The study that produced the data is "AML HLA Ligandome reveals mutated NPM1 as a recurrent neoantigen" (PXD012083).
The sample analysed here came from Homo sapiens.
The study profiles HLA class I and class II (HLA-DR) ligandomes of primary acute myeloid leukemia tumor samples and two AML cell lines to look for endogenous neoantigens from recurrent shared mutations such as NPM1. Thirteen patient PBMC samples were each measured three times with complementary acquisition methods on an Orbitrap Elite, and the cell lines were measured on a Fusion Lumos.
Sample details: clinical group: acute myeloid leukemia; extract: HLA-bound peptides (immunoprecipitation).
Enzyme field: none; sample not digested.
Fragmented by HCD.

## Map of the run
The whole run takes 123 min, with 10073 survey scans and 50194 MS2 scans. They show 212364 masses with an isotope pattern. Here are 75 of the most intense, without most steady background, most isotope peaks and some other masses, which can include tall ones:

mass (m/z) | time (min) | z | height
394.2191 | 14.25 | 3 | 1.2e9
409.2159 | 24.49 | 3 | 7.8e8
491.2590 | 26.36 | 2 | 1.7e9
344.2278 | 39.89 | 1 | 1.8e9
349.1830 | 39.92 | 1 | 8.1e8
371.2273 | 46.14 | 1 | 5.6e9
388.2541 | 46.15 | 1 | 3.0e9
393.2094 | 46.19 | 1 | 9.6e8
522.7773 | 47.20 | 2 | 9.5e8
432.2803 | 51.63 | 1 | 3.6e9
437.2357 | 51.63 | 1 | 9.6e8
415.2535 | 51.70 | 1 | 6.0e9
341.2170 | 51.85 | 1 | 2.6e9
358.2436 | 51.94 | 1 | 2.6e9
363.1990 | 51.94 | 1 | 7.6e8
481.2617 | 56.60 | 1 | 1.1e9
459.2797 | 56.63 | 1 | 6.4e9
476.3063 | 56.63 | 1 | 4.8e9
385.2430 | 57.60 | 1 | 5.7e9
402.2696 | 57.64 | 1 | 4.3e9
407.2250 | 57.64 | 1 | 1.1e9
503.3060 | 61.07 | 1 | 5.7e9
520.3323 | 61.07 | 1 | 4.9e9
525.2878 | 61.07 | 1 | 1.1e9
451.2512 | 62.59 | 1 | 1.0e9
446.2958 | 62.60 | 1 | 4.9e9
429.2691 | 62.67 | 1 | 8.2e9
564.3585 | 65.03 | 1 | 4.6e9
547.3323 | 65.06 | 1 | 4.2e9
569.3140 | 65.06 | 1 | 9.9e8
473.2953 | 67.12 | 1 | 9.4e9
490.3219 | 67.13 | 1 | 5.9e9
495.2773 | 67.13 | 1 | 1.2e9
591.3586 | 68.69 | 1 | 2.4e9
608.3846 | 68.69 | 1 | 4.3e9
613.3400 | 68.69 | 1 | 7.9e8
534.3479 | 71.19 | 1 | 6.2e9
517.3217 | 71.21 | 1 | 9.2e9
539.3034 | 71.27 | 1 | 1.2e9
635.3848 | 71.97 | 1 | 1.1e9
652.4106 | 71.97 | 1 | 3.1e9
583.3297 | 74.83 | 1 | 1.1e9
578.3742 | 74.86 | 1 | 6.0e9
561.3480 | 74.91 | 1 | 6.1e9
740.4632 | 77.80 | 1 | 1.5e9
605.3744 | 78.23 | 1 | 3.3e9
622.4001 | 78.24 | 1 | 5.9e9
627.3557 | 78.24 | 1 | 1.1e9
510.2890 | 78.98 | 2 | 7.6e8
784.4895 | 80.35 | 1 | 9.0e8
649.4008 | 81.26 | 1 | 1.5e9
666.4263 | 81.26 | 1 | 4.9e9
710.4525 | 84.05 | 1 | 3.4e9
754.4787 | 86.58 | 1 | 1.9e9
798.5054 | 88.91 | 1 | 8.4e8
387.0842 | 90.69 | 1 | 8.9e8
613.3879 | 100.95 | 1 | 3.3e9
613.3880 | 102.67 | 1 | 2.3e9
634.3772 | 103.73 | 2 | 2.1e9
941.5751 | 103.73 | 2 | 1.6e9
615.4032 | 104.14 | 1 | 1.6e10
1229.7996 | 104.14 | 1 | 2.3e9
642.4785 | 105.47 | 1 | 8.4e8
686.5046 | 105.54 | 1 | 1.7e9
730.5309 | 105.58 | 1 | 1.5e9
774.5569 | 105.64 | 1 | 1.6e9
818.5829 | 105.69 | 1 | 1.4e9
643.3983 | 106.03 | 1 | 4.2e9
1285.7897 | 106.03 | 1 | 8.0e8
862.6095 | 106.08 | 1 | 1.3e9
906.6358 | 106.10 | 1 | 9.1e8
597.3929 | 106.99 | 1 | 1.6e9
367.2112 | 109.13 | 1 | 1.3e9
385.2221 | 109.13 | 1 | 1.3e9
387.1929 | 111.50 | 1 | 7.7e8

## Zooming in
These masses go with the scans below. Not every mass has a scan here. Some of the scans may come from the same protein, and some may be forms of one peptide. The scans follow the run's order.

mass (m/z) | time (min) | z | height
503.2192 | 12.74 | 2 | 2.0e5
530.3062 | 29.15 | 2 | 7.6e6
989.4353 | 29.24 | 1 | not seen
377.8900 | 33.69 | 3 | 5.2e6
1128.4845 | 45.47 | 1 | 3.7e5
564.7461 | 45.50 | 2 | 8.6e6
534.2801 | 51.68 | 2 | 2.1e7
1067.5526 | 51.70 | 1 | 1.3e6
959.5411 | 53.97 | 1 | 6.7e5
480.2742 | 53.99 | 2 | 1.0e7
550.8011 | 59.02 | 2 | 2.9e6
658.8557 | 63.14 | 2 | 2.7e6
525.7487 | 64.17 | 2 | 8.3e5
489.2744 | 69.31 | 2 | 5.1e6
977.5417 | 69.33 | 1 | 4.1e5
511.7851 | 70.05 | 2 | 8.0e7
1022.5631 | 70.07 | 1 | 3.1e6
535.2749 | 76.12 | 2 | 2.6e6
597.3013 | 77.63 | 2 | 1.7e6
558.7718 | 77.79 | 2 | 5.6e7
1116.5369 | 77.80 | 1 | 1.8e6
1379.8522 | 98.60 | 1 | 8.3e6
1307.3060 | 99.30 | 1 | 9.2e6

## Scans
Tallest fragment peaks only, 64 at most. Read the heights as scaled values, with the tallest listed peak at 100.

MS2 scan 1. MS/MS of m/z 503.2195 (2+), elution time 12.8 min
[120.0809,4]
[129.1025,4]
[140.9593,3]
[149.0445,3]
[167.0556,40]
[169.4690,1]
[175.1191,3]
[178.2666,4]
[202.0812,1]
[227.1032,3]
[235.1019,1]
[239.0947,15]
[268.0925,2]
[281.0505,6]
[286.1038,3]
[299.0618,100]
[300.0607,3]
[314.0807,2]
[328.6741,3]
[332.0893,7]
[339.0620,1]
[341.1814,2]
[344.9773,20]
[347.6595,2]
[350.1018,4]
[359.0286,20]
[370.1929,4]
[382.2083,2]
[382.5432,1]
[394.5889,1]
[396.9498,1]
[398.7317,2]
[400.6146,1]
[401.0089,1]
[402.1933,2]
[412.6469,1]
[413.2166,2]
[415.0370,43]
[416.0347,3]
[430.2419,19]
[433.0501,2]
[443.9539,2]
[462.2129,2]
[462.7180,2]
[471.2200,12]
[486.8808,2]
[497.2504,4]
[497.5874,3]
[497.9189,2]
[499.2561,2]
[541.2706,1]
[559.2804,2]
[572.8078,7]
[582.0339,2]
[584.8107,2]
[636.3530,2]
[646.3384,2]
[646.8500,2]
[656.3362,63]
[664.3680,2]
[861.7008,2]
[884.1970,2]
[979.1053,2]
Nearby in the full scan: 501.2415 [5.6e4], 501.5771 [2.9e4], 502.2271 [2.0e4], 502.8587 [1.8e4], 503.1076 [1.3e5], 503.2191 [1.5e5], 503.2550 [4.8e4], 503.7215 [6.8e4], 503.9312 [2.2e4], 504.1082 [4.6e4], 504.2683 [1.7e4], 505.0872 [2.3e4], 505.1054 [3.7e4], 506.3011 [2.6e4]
Annotation: [(175.1191, "y1"), (430.2419, "y4"), (559.2804, "y5"), (656.3362, "y6"), (328.6741, "y6++"), (402.1933, "y7++"), (350.1018, "b3"), (413.2166, "y4-NH3"), (541.2706, "y5-H2O"), (370.1929, "y7-CH4SO++"), (286.1038, "b3-CH4SO"), (332.0893, "b3-H2O"), (471.2200, "precursor-CH4SO++")]
Candidates: {"DSM(ox)PEPASR": "99%"}

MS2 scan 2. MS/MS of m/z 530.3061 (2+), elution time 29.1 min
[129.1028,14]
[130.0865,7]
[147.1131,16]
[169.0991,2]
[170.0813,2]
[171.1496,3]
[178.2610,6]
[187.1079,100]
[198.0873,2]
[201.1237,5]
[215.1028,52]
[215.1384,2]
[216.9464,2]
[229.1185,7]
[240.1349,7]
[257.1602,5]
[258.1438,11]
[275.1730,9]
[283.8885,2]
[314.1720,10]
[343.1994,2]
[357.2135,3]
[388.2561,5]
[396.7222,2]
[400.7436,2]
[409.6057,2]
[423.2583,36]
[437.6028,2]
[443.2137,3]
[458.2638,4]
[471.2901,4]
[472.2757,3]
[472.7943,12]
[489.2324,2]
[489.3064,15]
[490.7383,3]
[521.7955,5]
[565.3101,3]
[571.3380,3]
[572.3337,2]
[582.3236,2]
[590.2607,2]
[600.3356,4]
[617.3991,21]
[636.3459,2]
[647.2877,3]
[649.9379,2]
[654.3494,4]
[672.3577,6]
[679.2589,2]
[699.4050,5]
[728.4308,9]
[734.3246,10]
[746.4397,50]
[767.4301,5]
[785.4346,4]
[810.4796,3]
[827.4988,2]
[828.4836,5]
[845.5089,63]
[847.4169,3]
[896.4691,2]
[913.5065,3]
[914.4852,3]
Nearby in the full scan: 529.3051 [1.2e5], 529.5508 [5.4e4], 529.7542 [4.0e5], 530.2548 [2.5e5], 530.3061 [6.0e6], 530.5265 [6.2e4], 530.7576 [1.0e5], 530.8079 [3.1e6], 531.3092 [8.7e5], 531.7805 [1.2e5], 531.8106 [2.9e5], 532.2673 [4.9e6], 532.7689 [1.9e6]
Annotation: [(147.1131, "y1"), (275.1730, "y2"), (388.2561, "y3"), (489.3064, "y4"), (617.3991, "y5"), (746.4397, "y6"), (845.5089, "y7"), (423.2583, "y7++"), (472.7943, "y8++"), (215.1028, "b2"), (314.1720, "b3"), (443.2137, "b4"), (672.3577, "b6"), (785.4346, "b7"), (913.5065, "b8"), (129.1028, "y1-H2O"), (130.0865, "y1-NH3"), (257.1602, "y2-H2O"), (258.1438, "y2-NH3"), (471.2901, "y4-H2O"), (472.2757, "y4-NH3"), (728.4308, "y6-H2O"), (827.4988, "y7-H2O"), (828.4836, "y7-NH3"), (654.3494, "b6-H2O"), (767.4301, "b7-H2O"), (896.4691, "b8-NH3"), (187.1079, "a2"), (521.7955, "precursor-NH3++"), (201.1237, "internal-VE-CO"), (215.1384, "internal-TI"), (229.1185, "internal-VE"), (343.1994, "internal-TIQ"), (357.2135, "internal-VEK"), (458.2638, "internal-VEKT")]
Candidates: {"DVVEKTIQK": "99%"}

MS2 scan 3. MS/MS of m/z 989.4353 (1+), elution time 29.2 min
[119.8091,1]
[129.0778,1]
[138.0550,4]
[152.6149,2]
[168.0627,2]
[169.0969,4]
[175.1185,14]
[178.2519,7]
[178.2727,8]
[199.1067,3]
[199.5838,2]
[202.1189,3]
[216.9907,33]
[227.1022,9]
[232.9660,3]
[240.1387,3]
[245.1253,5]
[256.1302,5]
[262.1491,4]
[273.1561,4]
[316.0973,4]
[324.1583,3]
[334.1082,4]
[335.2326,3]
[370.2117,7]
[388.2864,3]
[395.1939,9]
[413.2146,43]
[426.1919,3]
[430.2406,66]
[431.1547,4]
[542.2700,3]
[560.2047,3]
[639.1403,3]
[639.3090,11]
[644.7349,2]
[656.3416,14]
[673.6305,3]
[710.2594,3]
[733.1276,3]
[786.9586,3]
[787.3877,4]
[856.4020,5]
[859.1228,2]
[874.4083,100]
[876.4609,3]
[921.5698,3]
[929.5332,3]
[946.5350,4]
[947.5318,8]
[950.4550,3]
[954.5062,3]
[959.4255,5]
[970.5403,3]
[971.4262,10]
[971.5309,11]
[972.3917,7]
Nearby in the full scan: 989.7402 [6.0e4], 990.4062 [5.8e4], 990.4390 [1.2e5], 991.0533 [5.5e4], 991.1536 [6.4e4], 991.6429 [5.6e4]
Relative to scan 1, the neutral mass is about 16.00 Da lighter. The peaks in common include scan 1's y1, y4 and y6. Moved by the same mass: that scan's b3 to 334.1082.
Annotation: [(175.1185, "y1"), (262.1491, "y2"), (430.2406, "y4"), (656.3416, "y6"), (787.3877, "y7"), (874.4083, "y8"), (334.1082, "b3"), (431.1547, "b4"), (560.2047, "b5"), (413.2146, "y4-NH3"), (639.3090, "y6-NH3"), (856.4020, "y8-H2O"), (971.4262, "precursor-H2O"), (972.3917, "precursor-NH3"), (169.0969, "internal-PA"), (199.1067, "internal-PE-CO"), (227.1022, "internal-PE"), (256.1302, "internal-PAS"), (395.1939, "internal-PEPA")]
Candidates: {"DSMPEPASR": "99%"}

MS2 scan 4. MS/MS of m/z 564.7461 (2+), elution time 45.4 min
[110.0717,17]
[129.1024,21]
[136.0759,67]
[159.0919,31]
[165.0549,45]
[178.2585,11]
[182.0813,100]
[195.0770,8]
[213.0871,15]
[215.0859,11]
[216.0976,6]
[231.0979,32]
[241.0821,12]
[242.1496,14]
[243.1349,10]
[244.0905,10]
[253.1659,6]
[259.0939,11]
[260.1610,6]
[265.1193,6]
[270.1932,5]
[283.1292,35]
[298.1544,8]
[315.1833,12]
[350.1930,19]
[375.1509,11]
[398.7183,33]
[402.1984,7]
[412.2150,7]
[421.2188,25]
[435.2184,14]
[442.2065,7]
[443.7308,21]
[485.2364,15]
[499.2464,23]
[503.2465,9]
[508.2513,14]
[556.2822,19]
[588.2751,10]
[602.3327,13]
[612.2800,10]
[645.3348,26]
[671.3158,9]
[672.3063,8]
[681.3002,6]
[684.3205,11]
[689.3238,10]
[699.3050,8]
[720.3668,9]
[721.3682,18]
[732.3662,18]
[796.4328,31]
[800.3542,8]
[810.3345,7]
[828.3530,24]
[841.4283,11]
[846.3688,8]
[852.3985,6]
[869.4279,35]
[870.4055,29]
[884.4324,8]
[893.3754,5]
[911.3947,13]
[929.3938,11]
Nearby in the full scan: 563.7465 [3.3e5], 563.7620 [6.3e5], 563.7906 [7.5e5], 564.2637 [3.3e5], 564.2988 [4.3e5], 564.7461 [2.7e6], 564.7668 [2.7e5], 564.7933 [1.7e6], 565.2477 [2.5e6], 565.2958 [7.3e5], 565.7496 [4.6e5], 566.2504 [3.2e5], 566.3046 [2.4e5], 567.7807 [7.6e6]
Annotation: [(182.0813, "y1"), (283.1292, "y2"), (684.3205, "y6"), (870.4055, "y7"), (259.0939, "b2"), (846.3688, "b7"), (265.1193, "y2-H2O"), (852.3985, "y7-H2O"), (241.0821, "b2-H2O"), (612.2800, "b5-H2O"), (699.3050, "b6-H2O"), (828.3530, "b7-H2O"), (929.3938, "b8-H2O"), (231.0979, "a2"), (375.1509, "internal-GSET"), (402.1984, "internal-KGSE"), (136.0759, "imm Y"), (159.0919, "imm W")]
Candidates: {"EEWKGSETY": "99%"}

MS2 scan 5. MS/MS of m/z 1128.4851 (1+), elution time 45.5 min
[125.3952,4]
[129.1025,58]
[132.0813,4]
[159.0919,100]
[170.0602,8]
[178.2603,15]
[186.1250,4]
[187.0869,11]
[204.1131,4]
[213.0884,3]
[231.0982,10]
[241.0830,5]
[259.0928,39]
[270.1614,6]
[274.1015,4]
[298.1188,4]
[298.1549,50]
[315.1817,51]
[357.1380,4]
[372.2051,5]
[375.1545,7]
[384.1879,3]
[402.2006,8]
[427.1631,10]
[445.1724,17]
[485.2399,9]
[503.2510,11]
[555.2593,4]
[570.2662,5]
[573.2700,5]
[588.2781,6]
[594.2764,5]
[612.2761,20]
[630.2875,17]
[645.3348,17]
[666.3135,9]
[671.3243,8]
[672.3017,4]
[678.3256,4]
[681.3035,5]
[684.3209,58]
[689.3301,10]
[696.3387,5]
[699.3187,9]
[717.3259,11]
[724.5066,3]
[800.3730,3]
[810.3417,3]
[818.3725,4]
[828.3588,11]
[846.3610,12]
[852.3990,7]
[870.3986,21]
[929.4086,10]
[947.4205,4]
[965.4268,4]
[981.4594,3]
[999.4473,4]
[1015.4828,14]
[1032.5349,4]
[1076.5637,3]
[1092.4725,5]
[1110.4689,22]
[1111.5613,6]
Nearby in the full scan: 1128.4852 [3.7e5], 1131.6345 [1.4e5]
The same neutral mass as scan 4, at another charge and at about the same time. Shared peaks include that scan's b2, b7, y6 and y7.
Annotation: [(684.3209, "y6"), (870.3986, "y7"), (999.4473, "y8"), (259.0928, "b2"), (445.1724, "b3"), (573.2700, "b4"), (630.2875, "b5"), (717.3259, "b6"), (846.3610, "b7"), (947.4205, "b8"), (666.3135, "y6-H2O"), (852.3990, "y7-H2O"), (555.2593, "b4-H2O"), (612.2761, "b5-H2O"), (699.3187, "b6-H2O"), (828.3588, "b7-H2O"), (929.4086, "b8-H2O"), (231.0982, "a2"), (689.3301, "a6"), (818.3725, "a7"), (1110.4689, "precursor-H2O"), (186.1250, "internal-KG"), (274.1015, "internal-GSE"), (315.1817, "internal-WK"), (372.2051, "internal-WKG"), (375.1545, "internal-GSET"), (402.2006, "internal-KGSE"), (159.0919, "imm W")]
Candidates: {"EEWKGSETY": "99%"}

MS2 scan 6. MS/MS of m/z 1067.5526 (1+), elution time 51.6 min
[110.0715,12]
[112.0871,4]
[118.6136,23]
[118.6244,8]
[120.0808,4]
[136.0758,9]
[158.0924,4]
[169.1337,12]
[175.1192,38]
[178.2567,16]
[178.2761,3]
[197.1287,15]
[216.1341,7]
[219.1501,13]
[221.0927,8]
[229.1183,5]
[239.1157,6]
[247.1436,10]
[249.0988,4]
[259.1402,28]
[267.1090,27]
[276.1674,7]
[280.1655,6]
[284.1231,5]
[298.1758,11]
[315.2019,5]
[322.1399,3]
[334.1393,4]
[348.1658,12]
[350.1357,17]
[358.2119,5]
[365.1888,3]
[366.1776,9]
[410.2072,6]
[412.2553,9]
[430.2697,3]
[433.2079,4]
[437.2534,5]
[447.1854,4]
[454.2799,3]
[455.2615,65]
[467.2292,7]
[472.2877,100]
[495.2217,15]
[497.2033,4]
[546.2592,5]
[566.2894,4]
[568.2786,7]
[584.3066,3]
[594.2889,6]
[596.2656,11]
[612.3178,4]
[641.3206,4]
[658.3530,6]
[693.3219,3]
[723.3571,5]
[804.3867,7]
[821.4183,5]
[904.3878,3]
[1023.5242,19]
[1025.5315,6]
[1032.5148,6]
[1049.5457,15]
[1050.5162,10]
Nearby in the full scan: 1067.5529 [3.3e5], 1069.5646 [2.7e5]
Annotation: [(175.1192, "y1"), (276.1674, "y2"), (472.2877, "y4"), (658.3530, "y6"), (821.4183, "y7"), (247.1436, "b2"), (410.2072, "b3"), (467.2292, "b4"), (596.2656, "b5"), (693.3219, "b6"), (454.2799, "y4-H2O"), (455.2615, "y4-NH3"), (584.3066, "y5-NH3"), (641.3206, "y6-NH3"), (804.3867, "y7-NH3"), (219.1501, "a2"), (568.2786, "a5"), (1049.5457, "precursor-H2O"), (1050.5162, "precursor-NH3"), (169.1337, "internal-PV-CO"), (197.1287, "internal-PV"), (221.0927, "internal-YG"), (280.1655, "internal-PVT-H2O"), (284.1231, "internal-GEP"), (298.1758, "internal-PVT"), (350.1357, "internal-YGE"), (447.1854, "internal-YGEP"), (112.0871, "imm R-NH3"), (120.0808, "imm F"), (136.0758, "imm Y")]
Candidates: {"FVYGEPVTR": "99%"}

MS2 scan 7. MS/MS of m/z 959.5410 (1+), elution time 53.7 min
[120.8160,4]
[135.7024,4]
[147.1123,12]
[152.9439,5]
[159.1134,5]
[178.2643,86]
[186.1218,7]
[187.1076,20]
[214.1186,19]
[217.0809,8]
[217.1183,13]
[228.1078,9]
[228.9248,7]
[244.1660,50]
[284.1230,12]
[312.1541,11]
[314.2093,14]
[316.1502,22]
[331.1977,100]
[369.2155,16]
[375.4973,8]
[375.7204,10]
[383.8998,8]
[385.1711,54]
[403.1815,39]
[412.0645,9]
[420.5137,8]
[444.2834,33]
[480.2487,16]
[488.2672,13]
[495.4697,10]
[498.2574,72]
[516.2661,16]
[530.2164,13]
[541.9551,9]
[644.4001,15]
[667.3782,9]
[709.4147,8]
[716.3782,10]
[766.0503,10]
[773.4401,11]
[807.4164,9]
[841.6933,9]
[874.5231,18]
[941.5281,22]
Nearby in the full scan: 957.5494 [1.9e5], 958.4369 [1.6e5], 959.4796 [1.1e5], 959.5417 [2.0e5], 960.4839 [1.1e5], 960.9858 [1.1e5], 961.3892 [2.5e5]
Annotation: [(147.1123, "y1"), (244.1660, "y2"), (331.1977, "y3"), (444.2834, "y4"), (644.4001, "y6"), (773.4401, "y7"), (187.1076, "b2"), (316.1502, "b3"), (403.1815, "b4"), (516.2661, "b5"), (716.3782, "b7"), (385.1711, "b4-H2O"), (498.2574, "b5-H2O"), (159.1134, "a2"), (941.5281, "precursor-H2O"), (217.0809, "internal-ES"), (314.2093, "internal-SII")]
Candidates: {"SVESIISPK": "99%"}

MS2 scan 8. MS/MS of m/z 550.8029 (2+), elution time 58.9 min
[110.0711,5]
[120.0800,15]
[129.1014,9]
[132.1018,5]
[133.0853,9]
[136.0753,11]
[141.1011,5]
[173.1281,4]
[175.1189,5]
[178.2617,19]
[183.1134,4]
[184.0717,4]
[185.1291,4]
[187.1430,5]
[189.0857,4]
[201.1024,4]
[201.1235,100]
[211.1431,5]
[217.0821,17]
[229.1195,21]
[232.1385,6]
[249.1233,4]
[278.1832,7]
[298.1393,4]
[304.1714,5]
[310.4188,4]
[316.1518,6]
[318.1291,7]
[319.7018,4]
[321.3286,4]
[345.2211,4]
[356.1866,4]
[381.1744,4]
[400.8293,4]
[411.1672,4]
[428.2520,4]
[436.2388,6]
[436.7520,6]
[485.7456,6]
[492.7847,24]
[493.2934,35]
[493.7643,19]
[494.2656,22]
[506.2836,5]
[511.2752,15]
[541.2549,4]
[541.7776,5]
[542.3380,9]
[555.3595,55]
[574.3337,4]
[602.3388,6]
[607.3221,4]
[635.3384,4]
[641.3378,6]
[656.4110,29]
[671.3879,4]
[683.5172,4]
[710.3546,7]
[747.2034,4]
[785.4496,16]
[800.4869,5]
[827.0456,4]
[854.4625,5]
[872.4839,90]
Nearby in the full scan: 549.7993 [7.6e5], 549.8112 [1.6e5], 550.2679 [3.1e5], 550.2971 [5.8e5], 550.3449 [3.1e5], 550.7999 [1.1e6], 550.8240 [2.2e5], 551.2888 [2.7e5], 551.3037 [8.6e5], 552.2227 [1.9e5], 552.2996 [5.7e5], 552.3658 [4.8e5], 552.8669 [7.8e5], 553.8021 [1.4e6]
Annotation: [(175.1189, "y1"), (232.1385, "y2"), (345.2211, "y3"), (555.3595, "y5"), (278.1832, "y5++"), (656.4110, "y6"), (785.4496, "y7"), (872.4839, "y8"), (436.7520, "y8++"), (493.2934, "y9++"), (229.1195, "b2"), (316.1518, "b3"), (319.7018, "y6-H2O++"), (854.4625, "y8-H2O"), (298.1393, "b3-H2O"), (201.1235, "a2"), (189.0857, "internal-SE-CO"), (211.1431, "internal-PI"), (217.0821, "internal-SE"), (318.1291, "internal-SET")]
Candidates: {"DISETPIIGR": "99%"}

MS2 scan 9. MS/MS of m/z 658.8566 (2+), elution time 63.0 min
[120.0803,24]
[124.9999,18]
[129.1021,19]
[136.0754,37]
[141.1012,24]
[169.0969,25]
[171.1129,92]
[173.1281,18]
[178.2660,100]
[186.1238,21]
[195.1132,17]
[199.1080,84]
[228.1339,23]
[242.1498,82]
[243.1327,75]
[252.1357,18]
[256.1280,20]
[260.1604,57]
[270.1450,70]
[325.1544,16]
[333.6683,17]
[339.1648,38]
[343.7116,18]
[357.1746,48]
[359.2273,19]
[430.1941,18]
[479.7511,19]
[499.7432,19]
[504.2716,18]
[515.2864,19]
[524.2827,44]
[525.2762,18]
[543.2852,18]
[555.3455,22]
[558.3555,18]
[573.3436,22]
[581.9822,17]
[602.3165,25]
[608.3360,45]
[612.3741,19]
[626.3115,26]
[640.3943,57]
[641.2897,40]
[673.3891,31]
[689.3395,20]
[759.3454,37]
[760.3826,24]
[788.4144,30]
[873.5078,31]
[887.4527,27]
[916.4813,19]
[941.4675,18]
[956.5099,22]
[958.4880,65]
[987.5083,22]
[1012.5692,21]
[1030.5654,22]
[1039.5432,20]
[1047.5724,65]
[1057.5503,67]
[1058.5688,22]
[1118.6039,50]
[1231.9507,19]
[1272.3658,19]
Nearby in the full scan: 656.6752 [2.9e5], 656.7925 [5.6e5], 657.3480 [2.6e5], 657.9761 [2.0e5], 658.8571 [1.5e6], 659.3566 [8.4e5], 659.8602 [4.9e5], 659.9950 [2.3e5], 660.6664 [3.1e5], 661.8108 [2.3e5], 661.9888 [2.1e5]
Annotation: [(260.1604, "y2"), (359.2273, "y3"), (558.3555, "y5"), (673.3891, "y6"), (873.5078, "y8"), (1047.5724, "y10"), (524.2827, "y10++"), (1118.6039, "y11"), (608.3360, "y12++"), (199.1080, "b2"), (270.1450, "b3"), (357.1746, "b4"), (759.3454, "b8"), (887.4527, "b9"), (958.4880, "b10"), (479.7511, "b10++"), (1057.5503, "b11"), (243.1327, "y2-NH3"), (515.2864, "y10-H2O++"), (252.1357, "b3-H2O"), (339.1648, "b4-H2O"), (626.3115, "b7-H2O"), (941.4675, "b10-NH3"), (1039.5432, "b11-H2O"), (171.1129, "a2"), (242.1498, "a3"), (141.1012, "internal-PA-CO"), (169.0969, "internal-PA"), (228.1339, "internal-VQ"), (256.1280, "internal-PAS"), (430.1941, "internal-PASSS")]
Candidates: {"TPASSSIDKAVQL": "99%"}

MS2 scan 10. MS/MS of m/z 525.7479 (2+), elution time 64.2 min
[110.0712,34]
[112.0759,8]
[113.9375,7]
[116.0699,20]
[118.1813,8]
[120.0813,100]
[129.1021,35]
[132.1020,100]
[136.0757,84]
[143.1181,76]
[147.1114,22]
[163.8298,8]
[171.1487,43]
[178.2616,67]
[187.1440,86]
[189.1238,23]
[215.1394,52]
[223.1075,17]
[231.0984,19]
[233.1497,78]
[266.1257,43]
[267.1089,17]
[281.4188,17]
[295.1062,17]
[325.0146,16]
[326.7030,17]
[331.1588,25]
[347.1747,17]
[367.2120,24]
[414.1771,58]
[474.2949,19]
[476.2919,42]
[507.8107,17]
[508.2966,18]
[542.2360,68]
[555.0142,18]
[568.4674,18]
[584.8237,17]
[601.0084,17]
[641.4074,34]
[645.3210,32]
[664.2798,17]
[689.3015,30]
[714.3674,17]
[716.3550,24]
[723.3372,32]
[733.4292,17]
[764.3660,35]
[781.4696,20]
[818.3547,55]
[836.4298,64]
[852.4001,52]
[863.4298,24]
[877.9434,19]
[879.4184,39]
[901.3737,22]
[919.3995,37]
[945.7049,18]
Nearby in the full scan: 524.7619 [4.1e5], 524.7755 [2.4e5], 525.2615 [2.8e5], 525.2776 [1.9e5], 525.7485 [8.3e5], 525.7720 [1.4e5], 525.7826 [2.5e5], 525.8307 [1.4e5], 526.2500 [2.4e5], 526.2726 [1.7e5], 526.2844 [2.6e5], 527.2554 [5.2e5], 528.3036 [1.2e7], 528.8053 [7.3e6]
Annotation: [(132.1020, "y1"), (233.1497, "y2"), (414.1771, "b3"), (542.2360, "b4"), (689.3015, "b5"), (818.3547, "b6"), (919.3995, "b7"), (215.1394, "y2-H2O"), (110.0712, "imm H"), (120.0813, "imm F")]
Candidates: {"FEHQFETL": "90%"}

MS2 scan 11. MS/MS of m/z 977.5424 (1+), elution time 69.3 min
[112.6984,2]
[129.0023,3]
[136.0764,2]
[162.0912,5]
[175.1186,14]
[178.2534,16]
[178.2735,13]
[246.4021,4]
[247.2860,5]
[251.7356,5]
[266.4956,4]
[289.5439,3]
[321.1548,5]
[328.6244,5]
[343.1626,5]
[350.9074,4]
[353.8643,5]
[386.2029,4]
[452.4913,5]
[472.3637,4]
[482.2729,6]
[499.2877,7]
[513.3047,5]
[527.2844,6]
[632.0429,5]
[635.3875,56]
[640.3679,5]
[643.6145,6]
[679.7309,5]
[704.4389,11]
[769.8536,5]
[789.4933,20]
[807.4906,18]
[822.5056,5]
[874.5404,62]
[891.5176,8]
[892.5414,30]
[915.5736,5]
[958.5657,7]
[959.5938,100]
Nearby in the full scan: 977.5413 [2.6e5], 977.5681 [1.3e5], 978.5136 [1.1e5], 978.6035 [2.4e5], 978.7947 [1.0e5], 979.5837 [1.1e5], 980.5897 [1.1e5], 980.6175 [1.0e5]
Annotation: [(175.1186, "y1"), (635.3875, "y5"), (343.1626, "b4"), (527.2844, "b6"), (640.3679, "b7"), (499.2877, "a6"), (136.0764, "imm Y")]
Candidates: {"GVADALLYR": "99%"}

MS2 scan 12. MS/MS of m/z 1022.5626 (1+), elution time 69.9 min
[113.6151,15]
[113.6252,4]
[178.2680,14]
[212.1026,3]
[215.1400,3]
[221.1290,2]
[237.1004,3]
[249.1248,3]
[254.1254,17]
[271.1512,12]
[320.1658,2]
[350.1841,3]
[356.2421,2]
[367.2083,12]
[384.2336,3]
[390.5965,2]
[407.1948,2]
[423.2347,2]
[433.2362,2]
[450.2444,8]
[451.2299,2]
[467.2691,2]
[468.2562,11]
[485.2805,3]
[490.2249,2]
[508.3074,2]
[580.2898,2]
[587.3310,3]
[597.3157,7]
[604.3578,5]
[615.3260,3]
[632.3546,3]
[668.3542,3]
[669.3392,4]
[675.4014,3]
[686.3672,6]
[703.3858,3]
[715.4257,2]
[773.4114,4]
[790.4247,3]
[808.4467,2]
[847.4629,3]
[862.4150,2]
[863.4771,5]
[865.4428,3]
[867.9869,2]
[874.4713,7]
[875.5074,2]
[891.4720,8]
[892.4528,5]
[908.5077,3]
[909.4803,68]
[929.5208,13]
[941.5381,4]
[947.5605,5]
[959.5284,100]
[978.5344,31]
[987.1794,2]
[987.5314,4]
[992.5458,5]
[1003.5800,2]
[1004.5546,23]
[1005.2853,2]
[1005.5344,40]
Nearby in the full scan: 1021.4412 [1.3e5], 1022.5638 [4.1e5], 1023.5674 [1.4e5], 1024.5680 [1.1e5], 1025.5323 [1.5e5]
Annotation: [(908.5077, "y8"), (271.1512, "b2"), (384.2336, "b3"), (485.2805, "b4"), (632.3546, "b5"), (703.3858, "b6"), (790.4247, "b7"), (891.4720, "b8"), (215.1400, "y2-H2O"), (467.2691, "b4-H2O"), (468.2562, "b4-NH3"), (615.3260, "b5-NH3"), (686.3672, "b6-NH3"), (356.2421, "a3"), (604.3578, "a5"), (863.4771, "a8"), (1004.5546, "precursor-H2O"), (1005.5344, "precursor-NH3"), (407.1948, "internal-TFAS")]
Candidates: {"NRLTFASTL": "99%"}

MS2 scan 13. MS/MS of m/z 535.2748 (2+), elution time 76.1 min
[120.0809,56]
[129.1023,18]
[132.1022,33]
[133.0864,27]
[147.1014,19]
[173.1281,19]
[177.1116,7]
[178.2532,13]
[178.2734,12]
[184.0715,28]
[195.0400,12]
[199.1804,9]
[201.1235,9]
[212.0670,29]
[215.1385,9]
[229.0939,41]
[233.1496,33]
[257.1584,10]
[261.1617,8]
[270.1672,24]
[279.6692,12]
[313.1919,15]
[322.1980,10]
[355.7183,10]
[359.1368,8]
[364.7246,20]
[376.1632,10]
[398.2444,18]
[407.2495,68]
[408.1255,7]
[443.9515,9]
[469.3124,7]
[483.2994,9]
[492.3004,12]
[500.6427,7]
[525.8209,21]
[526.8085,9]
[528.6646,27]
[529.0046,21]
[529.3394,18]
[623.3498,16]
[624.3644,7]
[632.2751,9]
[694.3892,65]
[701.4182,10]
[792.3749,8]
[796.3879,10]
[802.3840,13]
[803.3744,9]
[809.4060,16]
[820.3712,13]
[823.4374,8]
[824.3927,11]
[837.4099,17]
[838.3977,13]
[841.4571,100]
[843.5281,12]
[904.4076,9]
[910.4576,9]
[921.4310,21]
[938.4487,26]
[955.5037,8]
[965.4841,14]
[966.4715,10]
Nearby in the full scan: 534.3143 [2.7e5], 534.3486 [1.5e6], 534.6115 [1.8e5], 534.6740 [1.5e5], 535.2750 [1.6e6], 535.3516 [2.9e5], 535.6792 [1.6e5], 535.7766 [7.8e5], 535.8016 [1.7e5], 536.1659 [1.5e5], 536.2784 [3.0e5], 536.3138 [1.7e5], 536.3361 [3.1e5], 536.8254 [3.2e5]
Annotation: [(132.1022, "y1"), (233.1496, "y2"), (623.3498, "y5"), (694.3892, "y6"), (841.4571, "y7"), (955.5037, "y8"), (229.0939, "b2"), (376.1632, "b3"), (837.4099, "b7"), (938.4487, "b8"), (215.1385, "y2-H2O"), (823.4374, "y7-H2O"), (212.0670, "b2-NH3"), (359.1368, "b3-NH3"), (820.3712, "b7-NH3"), (921.4310, "b8-NH3"), (809.4060, "a7"), (910.4576, "a8"), (120.0809, "imm F")]
Candidates: {"NNFARSFTL": "99%"}

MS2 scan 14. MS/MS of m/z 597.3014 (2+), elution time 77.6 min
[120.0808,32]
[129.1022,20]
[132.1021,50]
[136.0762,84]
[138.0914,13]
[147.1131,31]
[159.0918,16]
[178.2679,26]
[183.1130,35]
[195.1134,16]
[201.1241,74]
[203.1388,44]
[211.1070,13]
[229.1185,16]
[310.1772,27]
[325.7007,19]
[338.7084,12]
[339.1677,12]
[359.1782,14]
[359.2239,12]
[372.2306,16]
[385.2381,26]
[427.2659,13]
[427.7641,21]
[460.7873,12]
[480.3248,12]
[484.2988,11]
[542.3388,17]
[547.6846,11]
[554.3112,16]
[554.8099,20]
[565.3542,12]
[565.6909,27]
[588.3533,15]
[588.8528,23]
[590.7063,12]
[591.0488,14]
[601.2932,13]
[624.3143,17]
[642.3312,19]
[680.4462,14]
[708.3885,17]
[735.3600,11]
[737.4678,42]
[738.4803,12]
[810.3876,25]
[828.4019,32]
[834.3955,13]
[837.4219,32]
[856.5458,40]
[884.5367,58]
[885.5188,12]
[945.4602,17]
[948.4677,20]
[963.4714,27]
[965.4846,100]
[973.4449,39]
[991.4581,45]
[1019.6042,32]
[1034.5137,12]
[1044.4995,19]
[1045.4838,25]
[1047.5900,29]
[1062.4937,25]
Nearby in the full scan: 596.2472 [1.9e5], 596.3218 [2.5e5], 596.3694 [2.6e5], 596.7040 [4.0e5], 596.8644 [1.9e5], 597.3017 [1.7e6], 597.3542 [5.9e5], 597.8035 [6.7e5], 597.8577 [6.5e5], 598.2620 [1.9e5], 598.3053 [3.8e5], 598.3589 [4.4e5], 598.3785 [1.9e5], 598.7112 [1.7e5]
Annotation: [(132.1021, "y1"), (203.1388, "y2"), (708.3885, "y5"), (837.4219, "y6"), (965.4846, "y7"), (229.1185, "b2"), (642.3312, "b5"), (828.4019, "b6"), (991.4581, "b7"), (1062.4937, "b8"), (948.4677, "y7-NH3"), (211.1070, "b2-H2O"), (339.1677, "b3-H2O"), (624.3143, "b5-H2O"), (810.3876, "b6-H2O"), (973.4449, "b7-H2O"), (1044.4995, "b8-H2O"), (1045.4838, "b8-NH3"), (201.1241, "a2"), (963.4714, "a7"), (136.0762, "imm Y"), (159.0918, "imm W")]
Candidates: {"EVQERWYAL": "99%"}

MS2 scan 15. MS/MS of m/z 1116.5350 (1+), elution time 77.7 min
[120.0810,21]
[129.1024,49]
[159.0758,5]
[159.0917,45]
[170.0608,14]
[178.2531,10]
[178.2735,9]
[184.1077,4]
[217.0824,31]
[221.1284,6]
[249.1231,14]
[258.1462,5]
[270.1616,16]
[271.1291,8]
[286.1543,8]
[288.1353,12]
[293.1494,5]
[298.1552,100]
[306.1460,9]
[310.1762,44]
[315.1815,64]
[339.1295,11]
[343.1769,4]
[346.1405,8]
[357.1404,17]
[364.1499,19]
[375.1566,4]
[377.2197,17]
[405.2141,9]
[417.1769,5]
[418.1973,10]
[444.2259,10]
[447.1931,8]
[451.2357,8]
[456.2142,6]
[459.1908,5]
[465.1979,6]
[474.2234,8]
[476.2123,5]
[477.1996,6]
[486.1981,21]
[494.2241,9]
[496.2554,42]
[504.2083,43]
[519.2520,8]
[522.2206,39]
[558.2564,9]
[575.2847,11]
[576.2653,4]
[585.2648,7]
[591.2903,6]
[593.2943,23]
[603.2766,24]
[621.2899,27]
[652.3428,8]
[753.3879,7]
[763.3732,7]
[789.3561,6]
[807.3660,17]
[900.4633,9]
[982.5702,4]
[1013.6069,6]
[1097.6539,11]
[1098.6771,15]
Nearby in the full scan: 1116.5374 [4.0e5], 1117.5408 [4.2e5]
Annotation: [(310.1762, "y2"), (496.2554, "y3"), (652.3428, "y5"), (753.3879, "y6"), (900.4633, "y7"), (217.0824, "b2"), (364.1499, "b3"), (465.1979, "b4"), (522.2206, "b5"), (621.2899, "b6"), (807.3660, "b7"), (447.1931, "b4-H2O"), (504.2083, "b5-H2O"), (603.2766, "b6-H2O"), (789.3561, "b7-H2O"), (494.2241, "a5"), (593.2943, "a6"), (258.1462, "internal-TGV"), (288.1353, "internal-FTG-H2O"), (306.1460, "internal-FTG"), (343.1769, "internal-GVW"), (405.2141, "internal-FTGV"), (444.2259, "internal-TGVW"), (120.0810, "imm F"), (159.0917, "imm W")]
Candidates: {"SEFTGVWKY": "99%"}

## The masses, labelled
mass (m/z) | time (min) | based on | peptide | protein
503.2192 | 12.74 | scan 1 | DSM(ox)PEPASR | CNPY3
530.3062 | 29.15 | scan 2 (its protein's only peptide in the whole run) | DVVEKTIQK | CD37 (rests on one peptide)
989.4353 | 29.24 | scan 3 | DSMPEPASR | CNPY3
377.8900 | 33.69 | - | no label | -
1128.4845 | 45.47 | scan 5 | EEWKGSETY | CIZ1
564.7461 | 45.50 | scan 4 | EEWKGSETY | CIZ1
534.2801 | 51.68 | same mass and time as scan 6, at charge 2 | FVYGEPVTR | SREBF1
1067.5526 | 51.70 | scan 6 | FVYGEPVTR | SREBF1
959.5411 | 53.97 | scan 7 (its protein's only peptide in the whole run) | SVESIISPK | RAD21 (rests on one peptide)
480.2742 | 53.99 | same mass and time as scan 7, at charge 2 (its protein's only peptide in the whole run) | SVESIISPK | RAD21 (rests on one peptide)
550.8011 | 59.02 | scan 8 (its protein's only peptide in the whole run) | DISETPIIGR | FRY (rests on one peptide)
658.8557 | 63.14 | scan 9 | TPASSSIDKAVQL | SREBF1
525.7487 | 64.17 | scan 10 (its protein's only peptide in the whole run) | FEHQFETL | CHMP1B (rests on one peptide)
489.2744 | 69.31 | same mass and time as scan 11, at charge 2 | GVADALLYR | COX7A2
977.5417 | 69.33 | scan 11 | GVADALLYR | COX7A2
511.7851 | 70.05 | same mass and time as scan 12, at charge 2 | NRLTFASTL | POLR2B
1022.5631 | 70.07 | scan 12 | NRLTFASTL | POLR2B
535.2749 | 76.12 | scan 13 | NNFARSFTL | SYNE3
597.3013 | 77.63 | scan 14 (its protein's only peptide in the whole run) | EVQERWYAL | MCRS1 (rests on one peptide)
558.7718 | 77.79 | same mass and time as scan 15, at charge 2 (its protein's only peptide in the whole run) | SEFTGVWKY | PDCD6 (rests on one peptide)
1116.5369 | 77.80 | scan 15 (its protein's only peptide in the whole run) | SEFTGVWKY | PDCD6 (rests on one peptide)
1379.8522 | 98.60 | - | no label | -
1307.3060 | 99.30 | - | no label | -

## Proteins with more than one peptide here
- Scans 6 and 9: 2 peptides of Sterol regulatory element-binding protein 1 (SREBF1, P36956). These scans cover residues 565-573 and 959-971 of its 1147 residues.